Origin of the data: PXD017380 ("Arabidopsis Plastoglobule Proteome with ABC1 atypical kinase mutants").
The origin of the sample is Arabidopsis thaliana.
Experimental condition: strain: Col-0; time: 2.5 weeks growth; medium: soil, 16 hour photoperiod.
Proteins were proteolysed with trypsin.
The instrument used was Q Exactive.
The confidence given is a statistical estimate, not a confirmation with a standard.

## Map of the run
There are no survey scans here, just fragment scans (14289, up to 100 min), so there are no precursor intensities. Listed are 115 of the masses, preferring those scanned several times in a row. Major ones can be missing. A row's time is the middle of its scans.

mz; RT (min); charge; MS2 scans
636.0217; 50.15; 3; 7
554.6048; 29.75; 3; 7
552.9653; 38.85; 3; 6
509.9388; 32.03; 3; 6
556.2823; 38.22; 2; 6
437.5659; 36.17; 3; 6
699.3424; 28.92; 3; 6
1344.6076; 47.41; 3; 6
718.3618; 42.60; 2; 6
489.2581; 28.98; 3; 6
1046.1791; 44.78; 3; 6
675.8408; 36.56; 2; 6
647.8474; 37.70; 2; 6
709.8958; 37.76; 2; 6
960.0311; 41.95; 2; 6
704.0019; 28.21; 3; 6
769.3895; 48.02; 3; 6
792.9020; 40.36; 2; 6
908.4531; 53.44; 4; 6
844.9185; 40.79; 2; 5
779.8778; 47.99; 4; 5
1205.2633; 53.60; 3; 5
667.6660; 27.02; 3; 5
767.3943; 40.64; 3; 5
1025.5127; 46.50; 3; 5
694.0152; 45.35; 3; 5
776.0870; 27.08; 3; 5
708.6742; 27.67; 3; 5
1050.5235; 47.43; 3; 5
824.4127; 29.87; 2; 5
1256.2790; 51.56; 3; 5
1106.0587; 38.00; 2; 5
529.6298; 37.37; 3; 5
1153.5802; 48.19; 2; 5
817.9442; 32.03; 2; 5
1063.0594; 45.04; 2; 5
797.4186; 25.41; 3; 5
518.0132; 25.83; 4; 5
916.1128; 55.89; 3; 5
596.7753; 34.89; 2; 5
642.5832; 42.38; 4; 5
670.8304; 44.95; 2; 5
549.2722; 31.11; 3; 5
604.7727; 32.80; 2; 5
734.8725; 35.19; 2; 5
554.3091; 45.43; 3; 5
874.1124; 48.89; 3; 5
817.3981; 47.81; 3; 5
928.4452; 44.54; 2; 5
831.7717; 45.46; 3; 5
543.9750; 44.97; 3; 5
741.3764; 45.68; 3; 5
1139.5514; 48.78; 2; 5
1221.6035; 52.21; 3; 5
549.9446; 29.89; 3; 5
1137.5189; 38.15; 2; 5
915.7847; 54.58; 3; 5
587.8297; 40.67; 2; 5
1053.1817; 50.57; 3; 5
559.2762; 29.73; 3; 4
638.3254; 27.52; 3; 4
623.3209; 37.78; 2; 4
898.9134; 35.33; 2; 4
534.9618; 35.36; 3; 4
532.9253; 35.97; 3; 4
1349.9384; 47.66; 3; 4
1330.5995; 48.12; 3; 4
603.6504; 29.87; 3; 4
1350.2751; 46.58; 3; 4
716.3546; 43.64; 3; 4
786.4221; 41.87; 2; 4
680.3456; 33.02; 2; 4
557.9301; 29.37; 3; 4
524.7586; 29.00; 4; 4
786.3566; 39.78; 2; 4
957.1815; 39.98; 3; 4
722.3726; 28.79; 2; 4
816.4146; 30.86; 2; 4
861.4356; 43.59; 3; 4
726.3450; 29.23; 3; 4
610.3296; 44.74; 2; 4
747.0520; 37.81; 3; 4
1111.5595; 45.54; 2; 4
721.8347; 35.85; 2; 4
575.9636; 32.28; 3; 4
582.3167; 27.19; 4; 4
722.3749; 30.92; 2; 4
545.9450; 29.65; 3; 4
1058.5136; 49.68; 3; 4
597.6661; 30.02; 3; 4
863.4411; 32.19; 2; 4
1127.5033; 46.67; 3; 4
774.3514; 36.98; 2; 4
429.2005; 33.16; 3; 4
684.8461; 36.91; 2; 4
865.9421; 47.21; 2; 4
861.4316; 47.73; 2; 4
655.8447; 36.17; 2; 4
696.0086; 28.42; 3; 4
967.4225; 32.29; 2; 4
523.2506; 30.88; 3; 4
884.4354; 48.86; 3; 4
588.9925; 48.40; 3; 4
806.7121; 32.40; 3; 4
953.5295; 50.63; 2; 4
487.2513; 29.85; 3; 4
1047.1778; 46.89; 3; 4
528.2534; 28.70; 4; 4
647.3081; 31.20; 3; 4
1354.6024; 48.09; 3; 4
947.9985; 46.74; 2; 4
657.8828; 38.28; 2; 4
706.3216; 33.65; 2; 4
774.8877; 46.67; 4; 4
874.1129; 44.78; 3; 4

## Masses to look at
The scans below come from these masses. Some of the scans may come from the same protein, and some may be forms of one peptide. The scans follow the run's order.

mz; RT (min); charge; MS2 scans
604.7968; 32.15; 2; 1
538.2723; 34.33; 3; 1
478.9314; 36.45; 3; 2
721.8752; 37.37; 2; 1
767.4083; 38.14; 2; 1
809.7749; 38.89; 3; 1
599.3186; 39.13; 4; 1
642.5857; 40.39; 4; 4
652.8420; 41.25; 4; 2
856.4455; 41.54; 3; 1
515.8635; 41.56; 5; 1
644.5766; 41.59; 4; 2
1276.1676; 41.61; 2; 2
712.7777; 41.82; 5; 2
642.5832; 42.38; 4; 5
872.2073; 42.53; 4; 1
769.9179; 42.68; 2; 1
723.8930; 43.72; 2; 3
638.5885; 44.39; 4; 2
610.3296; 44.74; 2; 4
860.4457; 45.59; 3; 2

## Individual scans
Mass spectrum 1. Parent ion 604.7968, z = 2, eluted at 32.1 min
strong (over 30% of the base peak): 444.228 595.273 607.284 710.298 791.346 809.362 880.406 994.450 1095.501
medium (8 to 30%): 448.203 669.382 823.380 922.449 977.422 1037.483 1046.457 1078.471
Interpreted peaks: 448.203 is y3; 595.273 is y4; 710.298 is y5; 823.380 is y6; 880.406 is y7; 977.422 is y8-NH3; 994.450 is y8; 1078.471 is y9-NH3; 1095.501 is y9
Match: ITNGLDFE(+57.02)DK
Chance of being right: 0.40
Also possible: ITNGLDFEDK(+57.02) (prob. 0.20); ITNGLDFED(+57.02)K (prob. 0.15)
Positional isomers that this scan does not fully resolve.

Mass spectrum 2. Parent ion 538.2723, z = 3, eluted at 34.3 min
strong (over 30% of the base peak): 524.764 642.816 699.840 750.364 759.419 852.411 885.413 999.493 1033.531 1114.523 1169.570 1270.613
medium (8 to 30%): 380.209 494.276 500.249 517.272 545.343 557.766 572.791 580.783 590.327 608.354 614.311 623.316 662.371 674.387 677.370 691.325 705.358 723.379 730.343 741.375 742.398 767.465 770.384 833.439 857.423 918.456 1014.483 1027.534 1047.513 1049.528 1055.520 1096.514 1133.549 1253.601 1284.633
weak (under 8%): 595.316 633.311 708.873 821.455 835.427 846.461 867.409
Interpreted peaks: 494.276 is DKLH internal; 500.249 is y9(2+); 557.766 is y10(2+); 608.354 is y6; 614.311 is b6; 642.816 is y12(2+); 691.325 is y13-NH3(2+); 699.840 is y13(2+); 723.379 is y7; 750.364 is y14(2+); 852.411 is y8; 999.493 is y9; 1096.514 is y10-H2O; 1114.523 is y10; 1133.549 is b10; 1284.633 is y12
Match: ITNGLDFEDKLHPGG
Chance of being right: 0.99

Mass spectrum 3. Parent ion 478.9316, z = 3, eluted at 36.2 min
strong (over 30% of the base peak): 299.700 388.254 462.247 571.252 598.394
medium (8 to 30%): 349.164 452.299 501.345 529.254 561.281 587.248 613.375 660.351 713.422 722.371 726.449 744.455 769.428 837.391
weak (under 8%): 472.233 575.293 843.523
Interpreted peaks: 299.700 is y6(2+); 349.164 is HPGG internal; 388.254 is y4; 462.247 is b5; 501.345 is y5; 575.293 is b6; 587.248 is PGGP(+15.99)FD internal; 598.394 is y6; 713.422 is y7; 722.371 is b7; 837.391 is b8
Match: LHPGGP(+15.99)FDPLGLAK
Chance of being right: 0.25
Also possible: LHP(+15.99)GGPFDPLGLAK (prob. 0.15)
Positional isomers that this scan does not fully resolve.

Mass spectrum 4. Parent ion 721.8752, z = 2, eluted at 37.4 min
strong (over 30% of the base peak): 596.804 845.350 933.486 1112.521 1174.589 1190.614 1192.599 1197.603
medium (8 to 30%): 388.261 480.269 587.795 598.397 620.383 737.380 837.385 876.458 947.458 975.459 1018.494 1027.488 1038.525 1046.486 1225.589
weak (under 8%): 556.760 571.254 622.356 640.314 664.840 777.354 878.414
Interpreted peaks: 388.261 is y4; 556.760 is b11(2+); 587.795 is y12-H2O(2+); 596.804 is y12(2+); 598.397 is y6; 737.380 is y7; 845.350 is b8; 1038.525 is y10; 1112.521 is b11; 1174.589 is y12-H2O; 1192.599 is y12; 1197.603 is a12; 1225.589 is b12
Match: LHPGGPFDPLGLAK plus an aluminium ion in place of three protons (+23.958 Da), site not determined
Chance of being right: 0.90

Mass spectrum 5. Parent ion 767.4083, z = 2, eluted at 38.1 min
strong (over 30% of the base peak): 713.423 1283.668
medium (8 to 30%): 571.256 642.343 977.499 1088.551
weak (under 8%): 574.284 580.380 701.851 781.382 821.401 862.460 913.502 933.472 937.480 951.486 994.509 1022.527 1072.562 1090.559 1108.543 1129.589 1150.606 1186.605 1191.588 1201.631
Relative to scan 4, the neutral mass is about 91.07 Da heavier. Moved by the same mass, divided by the ion's charge: that scan's y10 to 1129.589 (y11 here), y12 to 1283.668 (y13 here), y12(2+) to 642.343 (y13(2+) here).
Interpreted peaks: 580.380 is PLGLAK internal; 642.343 is y13(2+); 701.851 is y14-H2O(2+); 713.423 is y7; 821.401 is b8; 1072.562 is y10; 1088.551 is b11; 1129.589 is y11; 1186.605 is y12; 1201.631 is b12; 1283.668 is y13
Match: LHPGGPFDPLGLAKD
Chance of being right: 0.99

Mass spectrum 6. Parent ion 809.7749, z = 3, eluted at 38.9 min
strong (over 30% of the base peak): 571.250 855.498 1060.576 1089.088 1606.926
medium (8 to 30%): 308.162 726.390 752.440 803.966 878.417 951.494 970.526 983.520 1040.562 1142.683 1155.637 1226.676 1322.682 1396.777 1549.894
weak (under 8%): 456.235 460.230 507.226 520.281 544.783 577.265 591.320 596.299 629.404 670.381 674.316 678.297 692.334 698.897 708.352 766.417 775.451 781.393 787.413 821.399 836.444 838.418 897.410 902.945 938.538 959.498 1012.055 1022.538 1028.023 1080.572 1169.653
Against scan 5, this peptide measures about 893.50 Da heavier. The peaks in common include scan 5's b8. Shifted by that mass, divided by the ion's charge: that scan's y7 to 1606.926 (y15 here), y13(2+) to 1089.088 (y21(2+) here).
Interpreted peaks: 544.783 is b11(2+); 571.250 is PGGPFD internal; 629.404 is y6; 670.381 is y12(2+); 698.897 is y13(2+); 726.390 is y21(3+); 803.966 is y15(2+); 821.399 is b8; 855.498 is y8; 970.526 is y9; 1012.055 is y19(2+); 1028.023 is b20(2+); 1040.562 is y20(2+); 1080.572 is y21-NH3(2+); 1089.088 is y21(2+); 1155.637 is y10; 1226.676 is y11; 1396.777 is y13; 1606.926 is y15
Match: LHPGGPFDPLGLAK(+57.02)DPEQGALLK
Chance of being right: 0.90

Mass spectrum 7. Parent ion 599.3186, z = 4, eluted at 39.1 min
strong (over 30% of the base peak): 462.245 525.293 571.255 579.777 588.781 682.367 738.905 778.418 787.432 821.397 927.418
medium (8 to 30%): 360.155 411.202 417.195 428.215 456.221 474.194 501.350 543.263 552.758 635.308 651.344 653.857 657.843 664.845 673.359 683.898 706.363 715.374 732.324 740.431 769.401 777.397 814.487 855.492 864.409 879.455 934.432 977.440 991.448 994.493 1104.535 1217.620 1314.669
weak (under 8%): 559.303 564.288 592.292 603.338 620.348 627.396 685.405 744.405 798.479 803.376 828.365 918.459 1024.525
Interpreted peaks: 360.155 is PFD internal; 411.202 is b8(2+); 462.245 is b5; 525.293 is y15(3+); 559.303 is b6; 571.255 is PGGPFD internal; 653.857 is y12(2+); 673.359 is y13-H2O(2+); 682.367 is y13(2+); 706.363 is b7; 715.374 is y21(3+); 738.905 is y14(2+); 740.431 is y7-H2O; 778.418 is y15-H2O(2+); 787.432 is y15(2+); 803.376 is b8-H2O; 821.397 is b8; 855.492 is y8; 918.459 is b9; 977.440 is y9-NH3; 994.493 is y9
Match: LHPGGPFDPLGLAKDPEQGALLK, carrying an aluminium ion in place of three protons (+23.958 Da) at an undetermined site
Chance of being right: 0.40

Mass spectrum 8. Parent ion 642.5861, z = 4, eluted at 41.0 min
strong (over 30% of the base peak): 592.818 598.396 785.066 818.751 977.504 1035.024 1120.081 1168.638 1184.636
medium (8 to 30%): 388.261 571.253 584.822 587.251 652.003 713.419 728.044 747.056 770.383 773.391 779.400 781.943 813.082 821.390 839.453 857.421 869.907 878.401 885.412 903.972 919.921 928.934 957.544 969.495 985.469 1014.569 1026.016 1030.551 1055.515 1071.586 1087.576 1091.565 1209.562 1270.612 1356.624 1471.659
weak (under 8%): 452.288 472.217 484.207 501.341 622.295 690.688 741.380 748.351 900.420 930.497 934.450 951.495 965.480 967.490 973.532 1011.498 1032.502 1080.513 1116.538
Compared with scan 2, this peptide measures about 954.52 Da heavier. Shifted by that mass, divided by the ion's charge: that scan's y9(2+) to 977.504 (y18(2+) here), y10(2+) to 1035.024 (y19(2+) here), y12(2+) to 1120.081 (y21(2+) here).
Interpreted peaks: 388.261 is y4; 452.288 is PLGLA internal; 472.217 is P(+15.99)GGPF internal; 501.341 is y5; 587.251 is P(+15.99)GGPFD internal; 592.818 is y12(2+); 598.396 is y6; 652.003 is y18(3+); 713.419 is y7; 728.044 is y20(3+); 747.056 is y21(3+); 781.943 is y15(2+); 785.066 is y22(3+); 818.751 is y23(3+); 839.453 is y16(2+); 903.972 is y17(2+); 957.544 is y9; 977.504 is y18(2+); 985.469 is b18(2+); 1014.569 is y10; 1026.016 is y19-H2O(2+); 1035.024 is y19(2+); 1071.586 is y11; 1091.565 is y20(2+); 1116.538 is b10-NH3; 1120.081 is y21(2+); 1184.636 is y12
Match: ITNGLDFEDKLHP(+15.99)GGPFDPLGLAK
Chance of being right: 0.60
Also possible: ITNGLDFEDKLH(+15.99)PGGPFDPLGLAK (prob. 0.05)
Positional isomers that this scan does not fully resolve.

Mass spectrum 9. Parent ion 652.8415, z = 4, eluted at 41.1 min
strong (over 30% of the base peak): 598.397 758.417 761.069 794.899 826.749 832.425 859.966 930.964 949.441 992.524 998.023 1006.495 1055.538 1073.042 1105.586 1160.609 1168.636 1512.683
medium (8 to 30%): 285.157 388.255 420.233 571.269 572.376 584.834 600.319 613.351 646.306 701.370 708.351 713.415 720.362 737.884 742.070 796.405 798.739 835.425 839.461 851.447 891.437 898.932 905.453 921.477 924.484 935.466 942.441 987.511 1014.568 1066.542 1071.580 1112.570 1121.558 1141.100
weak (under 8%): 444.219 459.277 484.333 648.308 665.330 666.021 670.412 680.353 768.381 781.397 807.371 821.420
Interpreted peaks: 285.157 is NGL internal; 388.255 is y4; 598.397 is y6; 713.415 is y7; 798.739 is y22(3+); 821.420 is b23(3+); 832.425 is y23(3+); 851.447 is y16-NH3(2+); 859.966 is y16(2+); 924.484 is y17(2+); 998.023 is y18(2+); 1014.568 is y10; 1055.538 is y19(2+); 1071.580 is y11; 1168.636 is y12
Match: ITNGLDFEDKLH(+57.02)PGGPFDPLGLAK
Chance of being right: 0.35
Also possible: ITNGLDFEDK(+57.02)LHPGGPFDPLGLAK (prob. 0.35)
Positional isomers that this scan does not fully resolve.

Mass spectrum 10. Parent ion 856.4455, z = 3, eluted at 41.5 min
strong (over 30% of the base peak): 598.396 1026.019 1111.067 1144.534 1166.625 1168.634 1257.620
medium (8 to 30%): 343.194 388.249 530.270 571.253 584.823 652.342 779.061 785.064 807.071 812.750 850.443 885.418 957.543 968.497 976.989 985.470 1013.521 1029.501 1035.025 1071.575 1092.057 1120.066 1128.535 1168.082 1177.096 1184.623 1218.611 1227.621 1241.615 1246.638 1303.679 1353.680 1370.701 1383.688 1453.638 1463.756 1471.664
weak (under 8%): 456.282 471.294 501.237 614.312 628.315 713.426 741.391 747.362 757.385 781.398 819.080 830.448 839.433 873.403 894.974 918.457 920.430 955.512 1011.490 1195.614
Interpreted peaks: 388.249 is y4; 598.396 is y6; 614.312 is b6; 652.342 is y13-H2O(2+); 713.426 is y7; 785.064 is y22(3+); 830.448 is y16-H2O(2+); 850.443 is precursor-H2O(3+); 873.403 is b8-NH3; 894.974 is y17-H2O(2+); 957.543 is y9; 968.497 is y18-H2O(2+); 985.470 is b18(2+); 1026.019 is y19-H2O(2+); 1035.025 is y19(2+); 1071.575 is y11; 1111.067 is y21-H2O(2+); 1120.066 is y21(2+); 1166.625 is y12-H2O; 1168.082 is y22-H2O(2+); 1177.096 is y22(2+); 1184.623 is y12; 1218.611 is y23-H2O(2+); 1227.621 is y23(2+); 1246.638 is b11; 1303.679 is y13-H2O; 1383.688 is b12
Match: ITNGLDFEDKLHP(+15.99)GGPFDPLGLAK
Chance of being right: 0.45
Also possible: ITNGLDFEDKLH(+15.99)PGGPFDPLGLAK (prob. 0.30)
Positional isomers that this scan does not fully resolve.

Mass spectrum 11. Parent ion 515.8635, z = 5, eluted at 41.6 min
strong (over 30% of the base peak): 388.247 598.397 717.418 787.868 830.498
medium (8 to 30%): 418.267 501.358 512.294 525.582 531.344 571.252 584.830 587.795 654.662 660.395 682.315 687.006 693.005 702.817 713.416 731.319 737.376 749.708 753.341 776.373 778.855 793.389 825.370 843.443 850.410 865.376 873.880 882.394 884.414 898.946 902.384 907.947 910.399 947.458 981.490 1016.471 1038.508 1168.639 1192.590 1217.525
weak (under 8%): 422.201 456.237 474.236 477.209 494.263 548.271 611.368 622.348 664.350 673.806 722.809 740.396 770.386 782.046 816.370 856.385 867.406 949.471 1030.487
Interpreted peaks: 548.271 is y11(2+); 587.795 is y12-H2O(2+); 598.397 is y6; 654.662 is y18(3+); 693.005 is y19(3+); 737.376 is y7; 749.708 is y21(3+); 843.443 is y16(2+); 867.406 is y8-NH3; 898.946 is y17-H2O(2+); 907.947 is y17(2+); 981.490 is y9; 1030.487 is y19-NH3(2+); 1038.508 is y10; 1192.590 is y12
Match: ITNGLDFEDKLHPGGPFDPLGLAK + an aluminium ion in place of three protons (+23.958 Da) (site open)
Chance of being right: 0.40

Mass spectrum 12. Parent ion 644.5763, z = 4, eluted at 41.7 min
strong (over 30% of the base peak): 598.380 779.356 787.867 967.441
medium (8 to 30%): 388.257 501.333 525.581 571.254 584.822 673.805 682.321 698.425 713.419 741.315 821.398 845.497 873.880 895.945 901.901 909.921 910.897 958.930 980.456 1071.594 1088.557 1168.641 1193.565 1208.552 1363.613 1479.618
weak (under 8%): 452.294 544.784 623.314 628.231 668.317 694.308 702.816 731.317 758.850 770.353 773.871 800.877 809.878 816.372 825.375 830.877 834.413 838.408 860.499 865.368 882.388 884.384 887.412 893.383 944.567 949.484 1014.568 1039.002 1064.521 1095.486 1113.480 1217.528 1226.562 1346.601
Interpreted peaks: 388.257 is y4; 501.333 is y5; 571.254 is PGGPFD internal; 584.822 is y12(2+); 713.419 is y7; 800.877 is b15-H2O(2+); 809.878 is b15(2+); 821.398 is y23(3+); 860.499 is y8; 980.456 is b18-H2O(2+); 1014.568 is y10; 1039.002 is y19(2+); 1071.594 is y11; 1168.641 is y12
Match: ITNGLDFEDKLHPGGPFDPLGLAK plus an aluminium ion in place of three protons (+23.958 Da), site not determined
Chance of being right: 0.40

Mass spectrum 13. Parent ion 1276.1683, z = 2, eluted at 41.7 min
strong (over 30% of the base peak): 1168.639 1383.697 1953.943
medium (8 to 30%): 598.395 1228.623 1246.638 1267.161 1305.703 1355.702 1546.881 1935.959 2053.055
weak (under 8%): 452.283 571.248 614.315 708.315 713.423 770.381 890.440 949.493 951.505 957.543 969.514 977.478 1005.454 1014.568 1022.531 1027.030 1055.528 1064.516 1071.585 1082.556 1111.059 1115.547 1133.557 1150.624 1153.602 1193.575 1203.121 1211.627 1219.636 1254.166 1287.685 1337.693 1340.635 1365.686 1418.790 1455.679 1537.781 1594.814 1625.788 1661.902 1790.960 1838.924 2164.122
Against scan 2, this peptide measures about 938.53 Da heavier. Shared peaks include that scan's b6 and b10. Moved by the same mass, divided by the ion's charge: that scan's y6 to 1546.881 (y15 here), y7 to 1661.902 (y16 here), y8 to 1790.960 (y17 here), y9(2+) to 969.514 (y18(2+) here), y10 to 2053.055 (y19 here).
Interpreted peaks: 598.395 is y6; 614.315 is b6; 713.423 is y7; 890.440 is b8; 957.543 is y9; 969.514 is y18(2+); 977.478 is b18(2+); 1005.454 is b9; 1014.568 is y10; 1027.030 is y19(2+); 1071.585 is y11; 1082.556 is b20(2+); 1111.059 is b21(2+); 1115.547 is b10-H2O; 1133.557 is b10; 1150.624 is y12-H2O; 1168.639 is y12; 1203.121 is b23(2+); 1219.636 is y23(2+); 1228.623 is b11-H2O; 1246.638 is b11; 1267.161 is precursor-H2O(2+); 1287.685 is y13-H2O; 1305.703 is y13; 1355.702 is a12; 1365.686 is b12-H2O; 1383.697 is b12; 1418.790 is y14; 1537.781 is b14; 1546.881 is y15; 1594.814 is b15; 1661.902 is y16; 1790.960 is y17; 1838.924 is b17; 1935.959 is b18-H2O; 1953.943 is b18; 2053.055 is y19
Match: ITNGLDFEDKLHPGGPFDPLGLAK
Chance of being right: 0.99

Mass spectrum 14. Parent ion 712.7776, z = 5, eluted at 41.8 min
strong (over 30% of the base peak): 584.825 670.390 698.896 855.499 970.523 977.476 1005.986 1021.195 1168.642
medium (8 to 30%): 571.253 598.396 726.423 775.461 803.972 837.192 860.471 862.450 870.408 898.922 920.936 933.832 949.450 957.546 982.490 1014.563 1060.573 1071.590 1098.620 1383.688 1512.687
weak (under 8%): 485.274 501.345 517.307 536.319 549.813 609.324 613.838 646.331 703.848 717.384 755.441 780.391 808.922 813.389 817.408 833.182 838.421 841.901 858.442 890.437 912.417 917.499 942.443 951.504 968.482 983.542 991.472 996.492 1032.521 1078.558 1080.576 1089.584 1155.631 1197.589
Interpreted peaks: 485.274 is LAK(+57.02)D internal; 501.345 is y5; 536.319 is y15(3+); 571.253 is PGGPFD internal; 613.838 is y11(2+); 670.390 is y12(2+); 698.896 is y13(2+); 755.441 is y14(2+); 803.972 is y15(2+); 855.499 is y8; 890.437 is b8; 933.832 is y26(3+); 968.482 is b18-H2O(2+); 970.523 is y9; 977.476 is b18(2+); 983.542 is y18(2+); 1021.195 is y28(3+); 1080.576 is y21-NH3(2+); 1155.631 is y10; 1383.688 is b12
Match: ITNGLDFEDKLHPGGPFDPLGLAK(+57.02)DPEQGALLK
Chance of being right: 0.15
Also possible: ITNGLDFEDKLH(+57.02)PGGPFDPLGLAKDPEQGALLK (prob. 0.10); ITNGLDFEDK(+57.02)LHPGGPFDPLGLAKDPEQGALLK (prob. 0.10)
Positional isomers that this scan does not fully resolve.

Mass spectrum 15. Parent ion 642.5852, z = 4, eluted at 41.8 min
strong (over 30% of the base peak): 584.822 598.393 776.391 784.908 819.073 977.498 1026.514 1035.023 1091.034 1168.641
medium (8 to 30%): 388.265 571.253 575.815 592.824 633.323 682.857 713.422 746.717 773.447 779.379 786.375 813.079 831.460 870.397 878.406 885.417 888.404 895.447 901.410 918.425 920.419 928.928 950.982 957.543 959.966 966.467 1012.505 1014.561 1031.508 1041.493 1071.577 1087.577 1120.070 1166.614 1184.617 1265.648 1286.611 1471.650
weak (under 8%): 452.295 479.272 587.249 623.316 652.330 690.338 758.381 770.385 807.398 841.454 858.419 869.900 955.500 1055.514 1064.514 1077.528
Interpreted peaks: 479.272 is y9(2+); 571.253 is PGGPFD internal; 575.815 is y12-H2O(2+); 584.822 is y12(2+); 598.393 is y6; 652.330 is y13-H2O(2+); 690.338 is y19(3+); 713.422 is y7; 895.447 is y17-NH3(2+); 957.543 is y9; 977.498 is y18(2+); 1014.561 is y10; 1026.514 is y19-NH3(2+); 1035.023 is y19(2+); 1071.577 is y11; 1120.070 is y21(2+); 1168.641 is y12
Match: ITNGLDFEDKLH(+15.99)PGGPFDPLGLAK
Chance of being right: 0.20
Also possible: ITNGLDFEDKLHP(+15.99)GGPFDPLGLAK (prob. 0.15)
Positional isomers that this scan does not fully resolve.

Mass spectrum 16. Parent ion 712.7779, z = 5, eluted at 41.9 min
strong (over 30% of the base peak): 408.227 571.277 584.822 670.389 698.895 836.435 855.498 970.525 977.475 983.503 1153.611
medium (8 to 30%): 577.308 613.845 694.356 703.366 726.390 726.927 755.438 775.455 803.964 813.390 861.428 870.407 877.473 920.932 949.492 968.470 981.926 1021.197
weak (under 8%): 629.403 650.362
Interpreted peaks: 613.845 is y11(2+); 629.403 is y6; 670.389 is y12(2+); 698.895 is y13(2+); 726.390 is y21(3+); 755.438 is y14(2+); 803.964 is y15(2+); 855.498 is y8; 968.470 is b18-H2O(2+); 970.525 is y9; 977.475 is b18(2+); 1021.197 is y28(3+)
Match: ITNGLDFEDKLHPGGPFDPLGLAK(+57.02)DPEQGALLK
Chance of being right: 0.35

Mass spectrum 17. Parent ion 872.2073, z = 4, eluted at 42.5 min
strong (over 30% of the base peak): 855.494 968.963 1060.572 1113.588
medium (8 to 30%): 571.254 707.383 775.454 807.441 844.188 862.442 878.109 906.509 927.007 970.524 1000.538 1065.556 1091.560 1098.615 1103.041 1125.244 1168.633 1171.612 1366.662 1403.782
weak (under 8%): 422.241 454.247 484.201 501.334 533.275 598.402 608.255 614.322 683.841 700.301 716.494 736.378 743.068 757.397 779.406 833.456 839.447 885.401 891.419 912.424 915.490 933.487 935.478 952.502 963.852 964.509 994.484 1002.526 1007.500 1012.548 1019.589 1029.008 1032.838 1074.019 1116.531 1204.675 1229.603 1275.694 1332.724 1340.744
Interpreted peaks: 501.334 is y5; 571.254 is PGGPFD internal; 683.841 is b12(2+); 707.383 is y21(3+); 775.454 is y15(2+); 833.456 is y24(3+); 839.447 is b24(3+); 855.494 is y8; 906.509 is y17(2+); 952.502 is y9-H2O; 963.852 is y27(3+); 968.963 is b18(2+); 970.524 is y9; 1060.572 is y21(2+); 1074.019 is b20(2+); 1098.615 is y10; 1116.531 is b10; 1229.603 is b11; 1366.662 is b12
Match: ITN(-17.03)GLDFEDKLHPGGPFDPLGLAKDPEQGALLK
Chance of being right: 0.30

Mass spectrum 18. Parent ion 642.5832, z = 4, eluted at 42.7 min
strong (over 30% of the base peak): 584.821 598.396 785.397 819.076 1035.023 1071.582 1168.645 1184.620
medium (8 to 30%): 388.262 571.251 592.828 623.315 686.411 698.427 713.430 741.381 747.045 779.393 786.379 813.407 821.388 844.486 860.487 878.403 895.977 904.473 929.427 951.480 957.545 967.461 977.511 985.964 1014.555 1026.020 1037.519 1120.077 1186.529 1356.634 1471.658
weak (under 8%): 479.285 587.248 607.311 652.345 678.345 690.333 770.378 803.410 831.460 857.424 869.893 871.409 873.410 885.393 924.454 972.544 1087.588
Interpreted peaks: none made
Match: no confident match

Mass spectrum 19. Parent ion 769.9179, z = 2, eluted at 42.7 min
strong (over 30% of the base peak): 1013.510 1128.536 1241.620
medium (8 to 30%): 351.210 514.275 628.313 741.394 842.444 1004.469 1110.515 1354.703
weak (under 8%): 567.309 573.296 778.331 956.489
Interpreted peaks: 628.313 is y5; 741.394 is y6; 842.444 is y7; 956.489 is y8; 1013.510 is y9; 1128.536 is y10; 1241.620 is y11; 1354.703 is y12
Match: ALLLDGNTLNYFGK
Chance of being right: 0.99

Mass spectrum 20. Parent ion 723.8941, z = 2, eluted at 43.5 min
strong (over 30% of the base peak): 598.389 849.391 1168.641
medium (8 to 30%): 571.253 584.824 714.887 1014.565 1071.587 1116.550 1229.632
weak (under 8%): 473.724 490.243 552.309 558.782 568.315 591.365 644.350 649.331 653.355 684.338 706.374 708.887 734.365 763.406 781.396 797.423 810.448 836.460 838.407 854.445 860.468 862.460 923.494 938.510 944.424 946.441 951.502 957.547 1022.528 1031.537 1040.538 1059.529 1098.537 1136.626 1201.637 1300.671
Compared with scan 4, the neutral mass is about 4.04 Da heavier. The peaks in common include scan 4's y6. Shifted by that mass, divided by the ion's charge: scan 4's b8 to 849.391, b11 to 1116.550, b11(2+) to 558.782, b12 to 1229.632.
Interpreted peaks: 473.724 is b9(2+); 490.243 is b5; 558.782 is b11(2+); 571.253 is PGGPFD internal; 584.824 is y12(2+); 598.389 is y6; 644.350 is y13-H2O(2+); 653.355 is y13(2+); 706.374 is a7; 714.887 is precursor-H2O(2+); 734.365 is b7; 849.391 is b8; 946.441 is b9; 957.547 is y9; 1014.565 is y10; 1031.537 is a10; 1059.529 is b10; 1071.587 is y11; 1098.537 is b11-H2O; 1116.550 is b11; 1168.641 is y12; 1201.637 is a12; 1229.632 is b12; 1300.671 is b13
Match: (+27.99)-LHPGGPFDPLGLAK
Chance of being right: 0.85

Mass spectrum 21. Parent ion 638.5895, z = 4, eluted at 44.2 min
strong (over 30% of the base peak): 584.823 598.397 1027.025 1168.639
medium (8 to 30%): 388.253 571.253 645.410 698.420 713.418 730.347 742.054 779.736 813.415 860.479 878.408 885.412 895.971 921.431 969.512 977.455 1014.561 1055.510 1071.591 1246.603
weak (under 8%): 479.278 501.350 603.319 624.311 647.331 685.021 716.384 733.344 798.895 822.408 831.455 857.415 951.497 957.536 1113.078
The same neutral mass as scan 13, in a different charge state, but 3 min later. Recurring here: that scan's y6, y7, y9, y10, y11, y12, y18(2+) and y19(2+).
Interpreted peaks: 388.253 is y4; 479.278 is y9(2+); 571.253 is PGGPFD internal; 584.823 is y12(2+); 598.397 is y6; 685.021 is y19(3+); 713.418 is y7; 779.736 is y22(3+); 813.415 is y23(3+); 831.455 is y16(2+); 860.479 is y8; 895.971 is y17(2+); 957.536 is y9; 969.512 is y18(2+); 977.455 is b18(2+); 1014.561 is y10; 1027.025 is y19(2+); 1071.591 is y11; 1168.639 is y12
Match: ITNGLDFEDKLHPGGPFDPLGLAK
Chance of being right: 0.99

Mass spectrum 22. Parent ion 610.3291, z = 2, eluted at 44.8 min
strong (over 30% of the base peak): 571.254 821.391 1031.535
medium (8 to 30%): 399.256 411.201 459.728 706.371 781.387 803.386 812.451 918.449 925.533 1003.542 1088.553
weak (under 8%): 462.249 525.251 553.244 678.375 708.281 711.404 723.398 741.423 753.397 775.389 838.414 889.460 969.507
Compared with scan 5, the neutral mass is about 314.16 Da lighter. Recurring here: scan 5's b8 and b11. Shifted by that mass: that scan's y7 to 399.256 (y4 here), y13 to 969.507 (y10 here).
Interpreted peaks: 399.256 is y4; 411.201 is b8(2+); 459.728 is b9(2+); 462.249 is b5; 571.254 is PGGPFD internal; 678.375 is a7; 706.371 is b7; 803.386 is b8-H2O; 821.391 is b8; 918.449 is b9; 969.507 is y10; 1003.542 is a10; 1031.535 is b10; 1088.553 is b11
Match: LHPGGPFDPLGL
Chance of being right: 0.99

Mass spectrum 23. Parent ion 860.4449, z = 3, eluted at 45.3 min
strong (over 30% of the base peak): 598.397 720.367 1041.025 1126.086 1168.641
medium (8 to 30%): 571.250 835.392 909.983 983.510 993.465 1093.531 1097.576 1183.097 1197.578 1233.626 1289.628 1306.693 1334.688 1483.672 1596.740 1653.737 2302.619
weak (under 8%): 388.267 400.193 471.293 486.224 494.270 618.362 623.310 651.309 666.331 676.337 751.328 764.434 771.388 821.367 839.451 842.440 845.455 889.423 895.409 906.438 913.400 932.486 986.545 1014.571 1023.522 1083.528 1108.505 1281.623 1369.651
Interpreted peaks: 598.397 is y6; 845.455 is y16(2+); 909.983 is y17(2+); 983.510 is y18(2+); 1014.571 is y10; 1041.025 is y19(2+); 1097.576 is y20(2+); 1126.086 is y21(2+); 1168.641 is y12; 1183.097 is y22(2+); 1233.626 is y23(2+)
Match: ITNGLDFEDK(+27.99)LHPGGPFDPLGLAK
Chance of being right: 0.40

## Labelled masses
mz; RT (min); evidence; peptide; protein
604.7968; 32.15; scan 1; ITNGLDFE(+57.02)DK (only a guess); LHCB5, if the peptide is right
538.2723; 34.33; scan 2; ITNGLDFEDKLHPGG; LHCB5
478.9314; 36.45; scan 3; LHPGGP(+15.99)FDPLGLAK (only a guess); LHCB5, if the peptide is right
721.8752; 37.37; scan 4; LHPGGPFDPLGLAK + an aluminium ion in place of three protons (+23.958 Da) (site open); LHCB5
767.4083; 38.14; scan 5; LHPGGPFDPLGLAKD; LHCB5
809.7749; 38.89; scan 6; LHPGGPFDPLGLAK(+57.02)DPEQGALLK; LHCB5
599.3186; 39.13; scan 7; LHPGGPFDPLGLAKDPEQGALLK plus an aluminium ion in place of three protons (+23.958 Da), site not determined (only a guess); LHCB5, if the peptide is right
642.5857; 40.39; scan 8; ITNGLDFEDKLHP(+15.99)GGPFDPLGLAK (uncertain); LHCB5, if the peptide is right
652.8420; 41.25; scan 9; ITNGLDFEDKLH(+57.02)PGGPFDPLGLAK (only a guess); LHCB5, if the peptide is right
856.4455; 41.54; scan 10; ITNGLDFEDKLHP(+15.99)GGPFDPLGLAK (only a guess); LHCB5, if the peptide is right
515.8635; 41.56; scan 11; ITNGLDFEDKLHPGGPFDPLGLAK plus an aluminium ion in place of three protons (+23.958 Da), site not determined (only a guess); LHCB5, if the peptide is right
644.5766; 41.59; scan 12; ITNGLDFEDKLHPGGPFDPLGLAK + an aluminium ion in place of three protons (+23.958 Da) (site open) (only a guess); LHCB5, if the peptide is right
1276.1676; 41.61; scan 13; ITNGLDFEDKLHPGGPFDPLGLAK; LHCB5
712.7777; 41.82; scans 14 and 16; ITNGLDFEDKLHPGGPFDPLGLAK(+57.02)DPEQGALLK (only a guess); LHCB5, if the peptide is right
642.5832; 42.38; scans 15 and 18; ITNGLDFEDKLH(+15.99)PGGPFDPLGLAK (only a guess); LHCB5, if the peptide is right
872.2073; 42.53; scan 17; ITN(-17.03)GLDFEDKLHPGGPFDPLGLAKDPEQGALLK (only a guess); LHCB5, if the peptide is right
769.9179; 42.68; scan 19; ALLLDGNTLNYFGK; LHCB5
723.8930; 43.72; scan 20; (+27.99)-LHPGGPFDPLGLAK; LHCB5
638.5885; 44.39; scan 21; ITNGLDFEDKLHPGGPFDPLGLAK; LHCB5
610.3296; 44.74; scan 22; LHPGGPFDPLGL; LHCB5
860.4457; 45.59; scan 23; ITNGLDFEDK(+27.99)LHPGGPFDPLGLAK (only a guess); LHCB5, if the peptide is right

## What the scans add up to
- Scans 2, 4, 5, 6, 13, 19, 20, 21 and 22: 7 peptides of Chlorophyll a-b binding protein CP26, chloroplastic (LHCB5, Q9XF89). These scans cover residues 152-165 and 190-222 of its 280 residues. Scans 1, 3, 7, 8, 9, 10, 11, 12, 14, 15, 16, 17 and 23 may belong here too.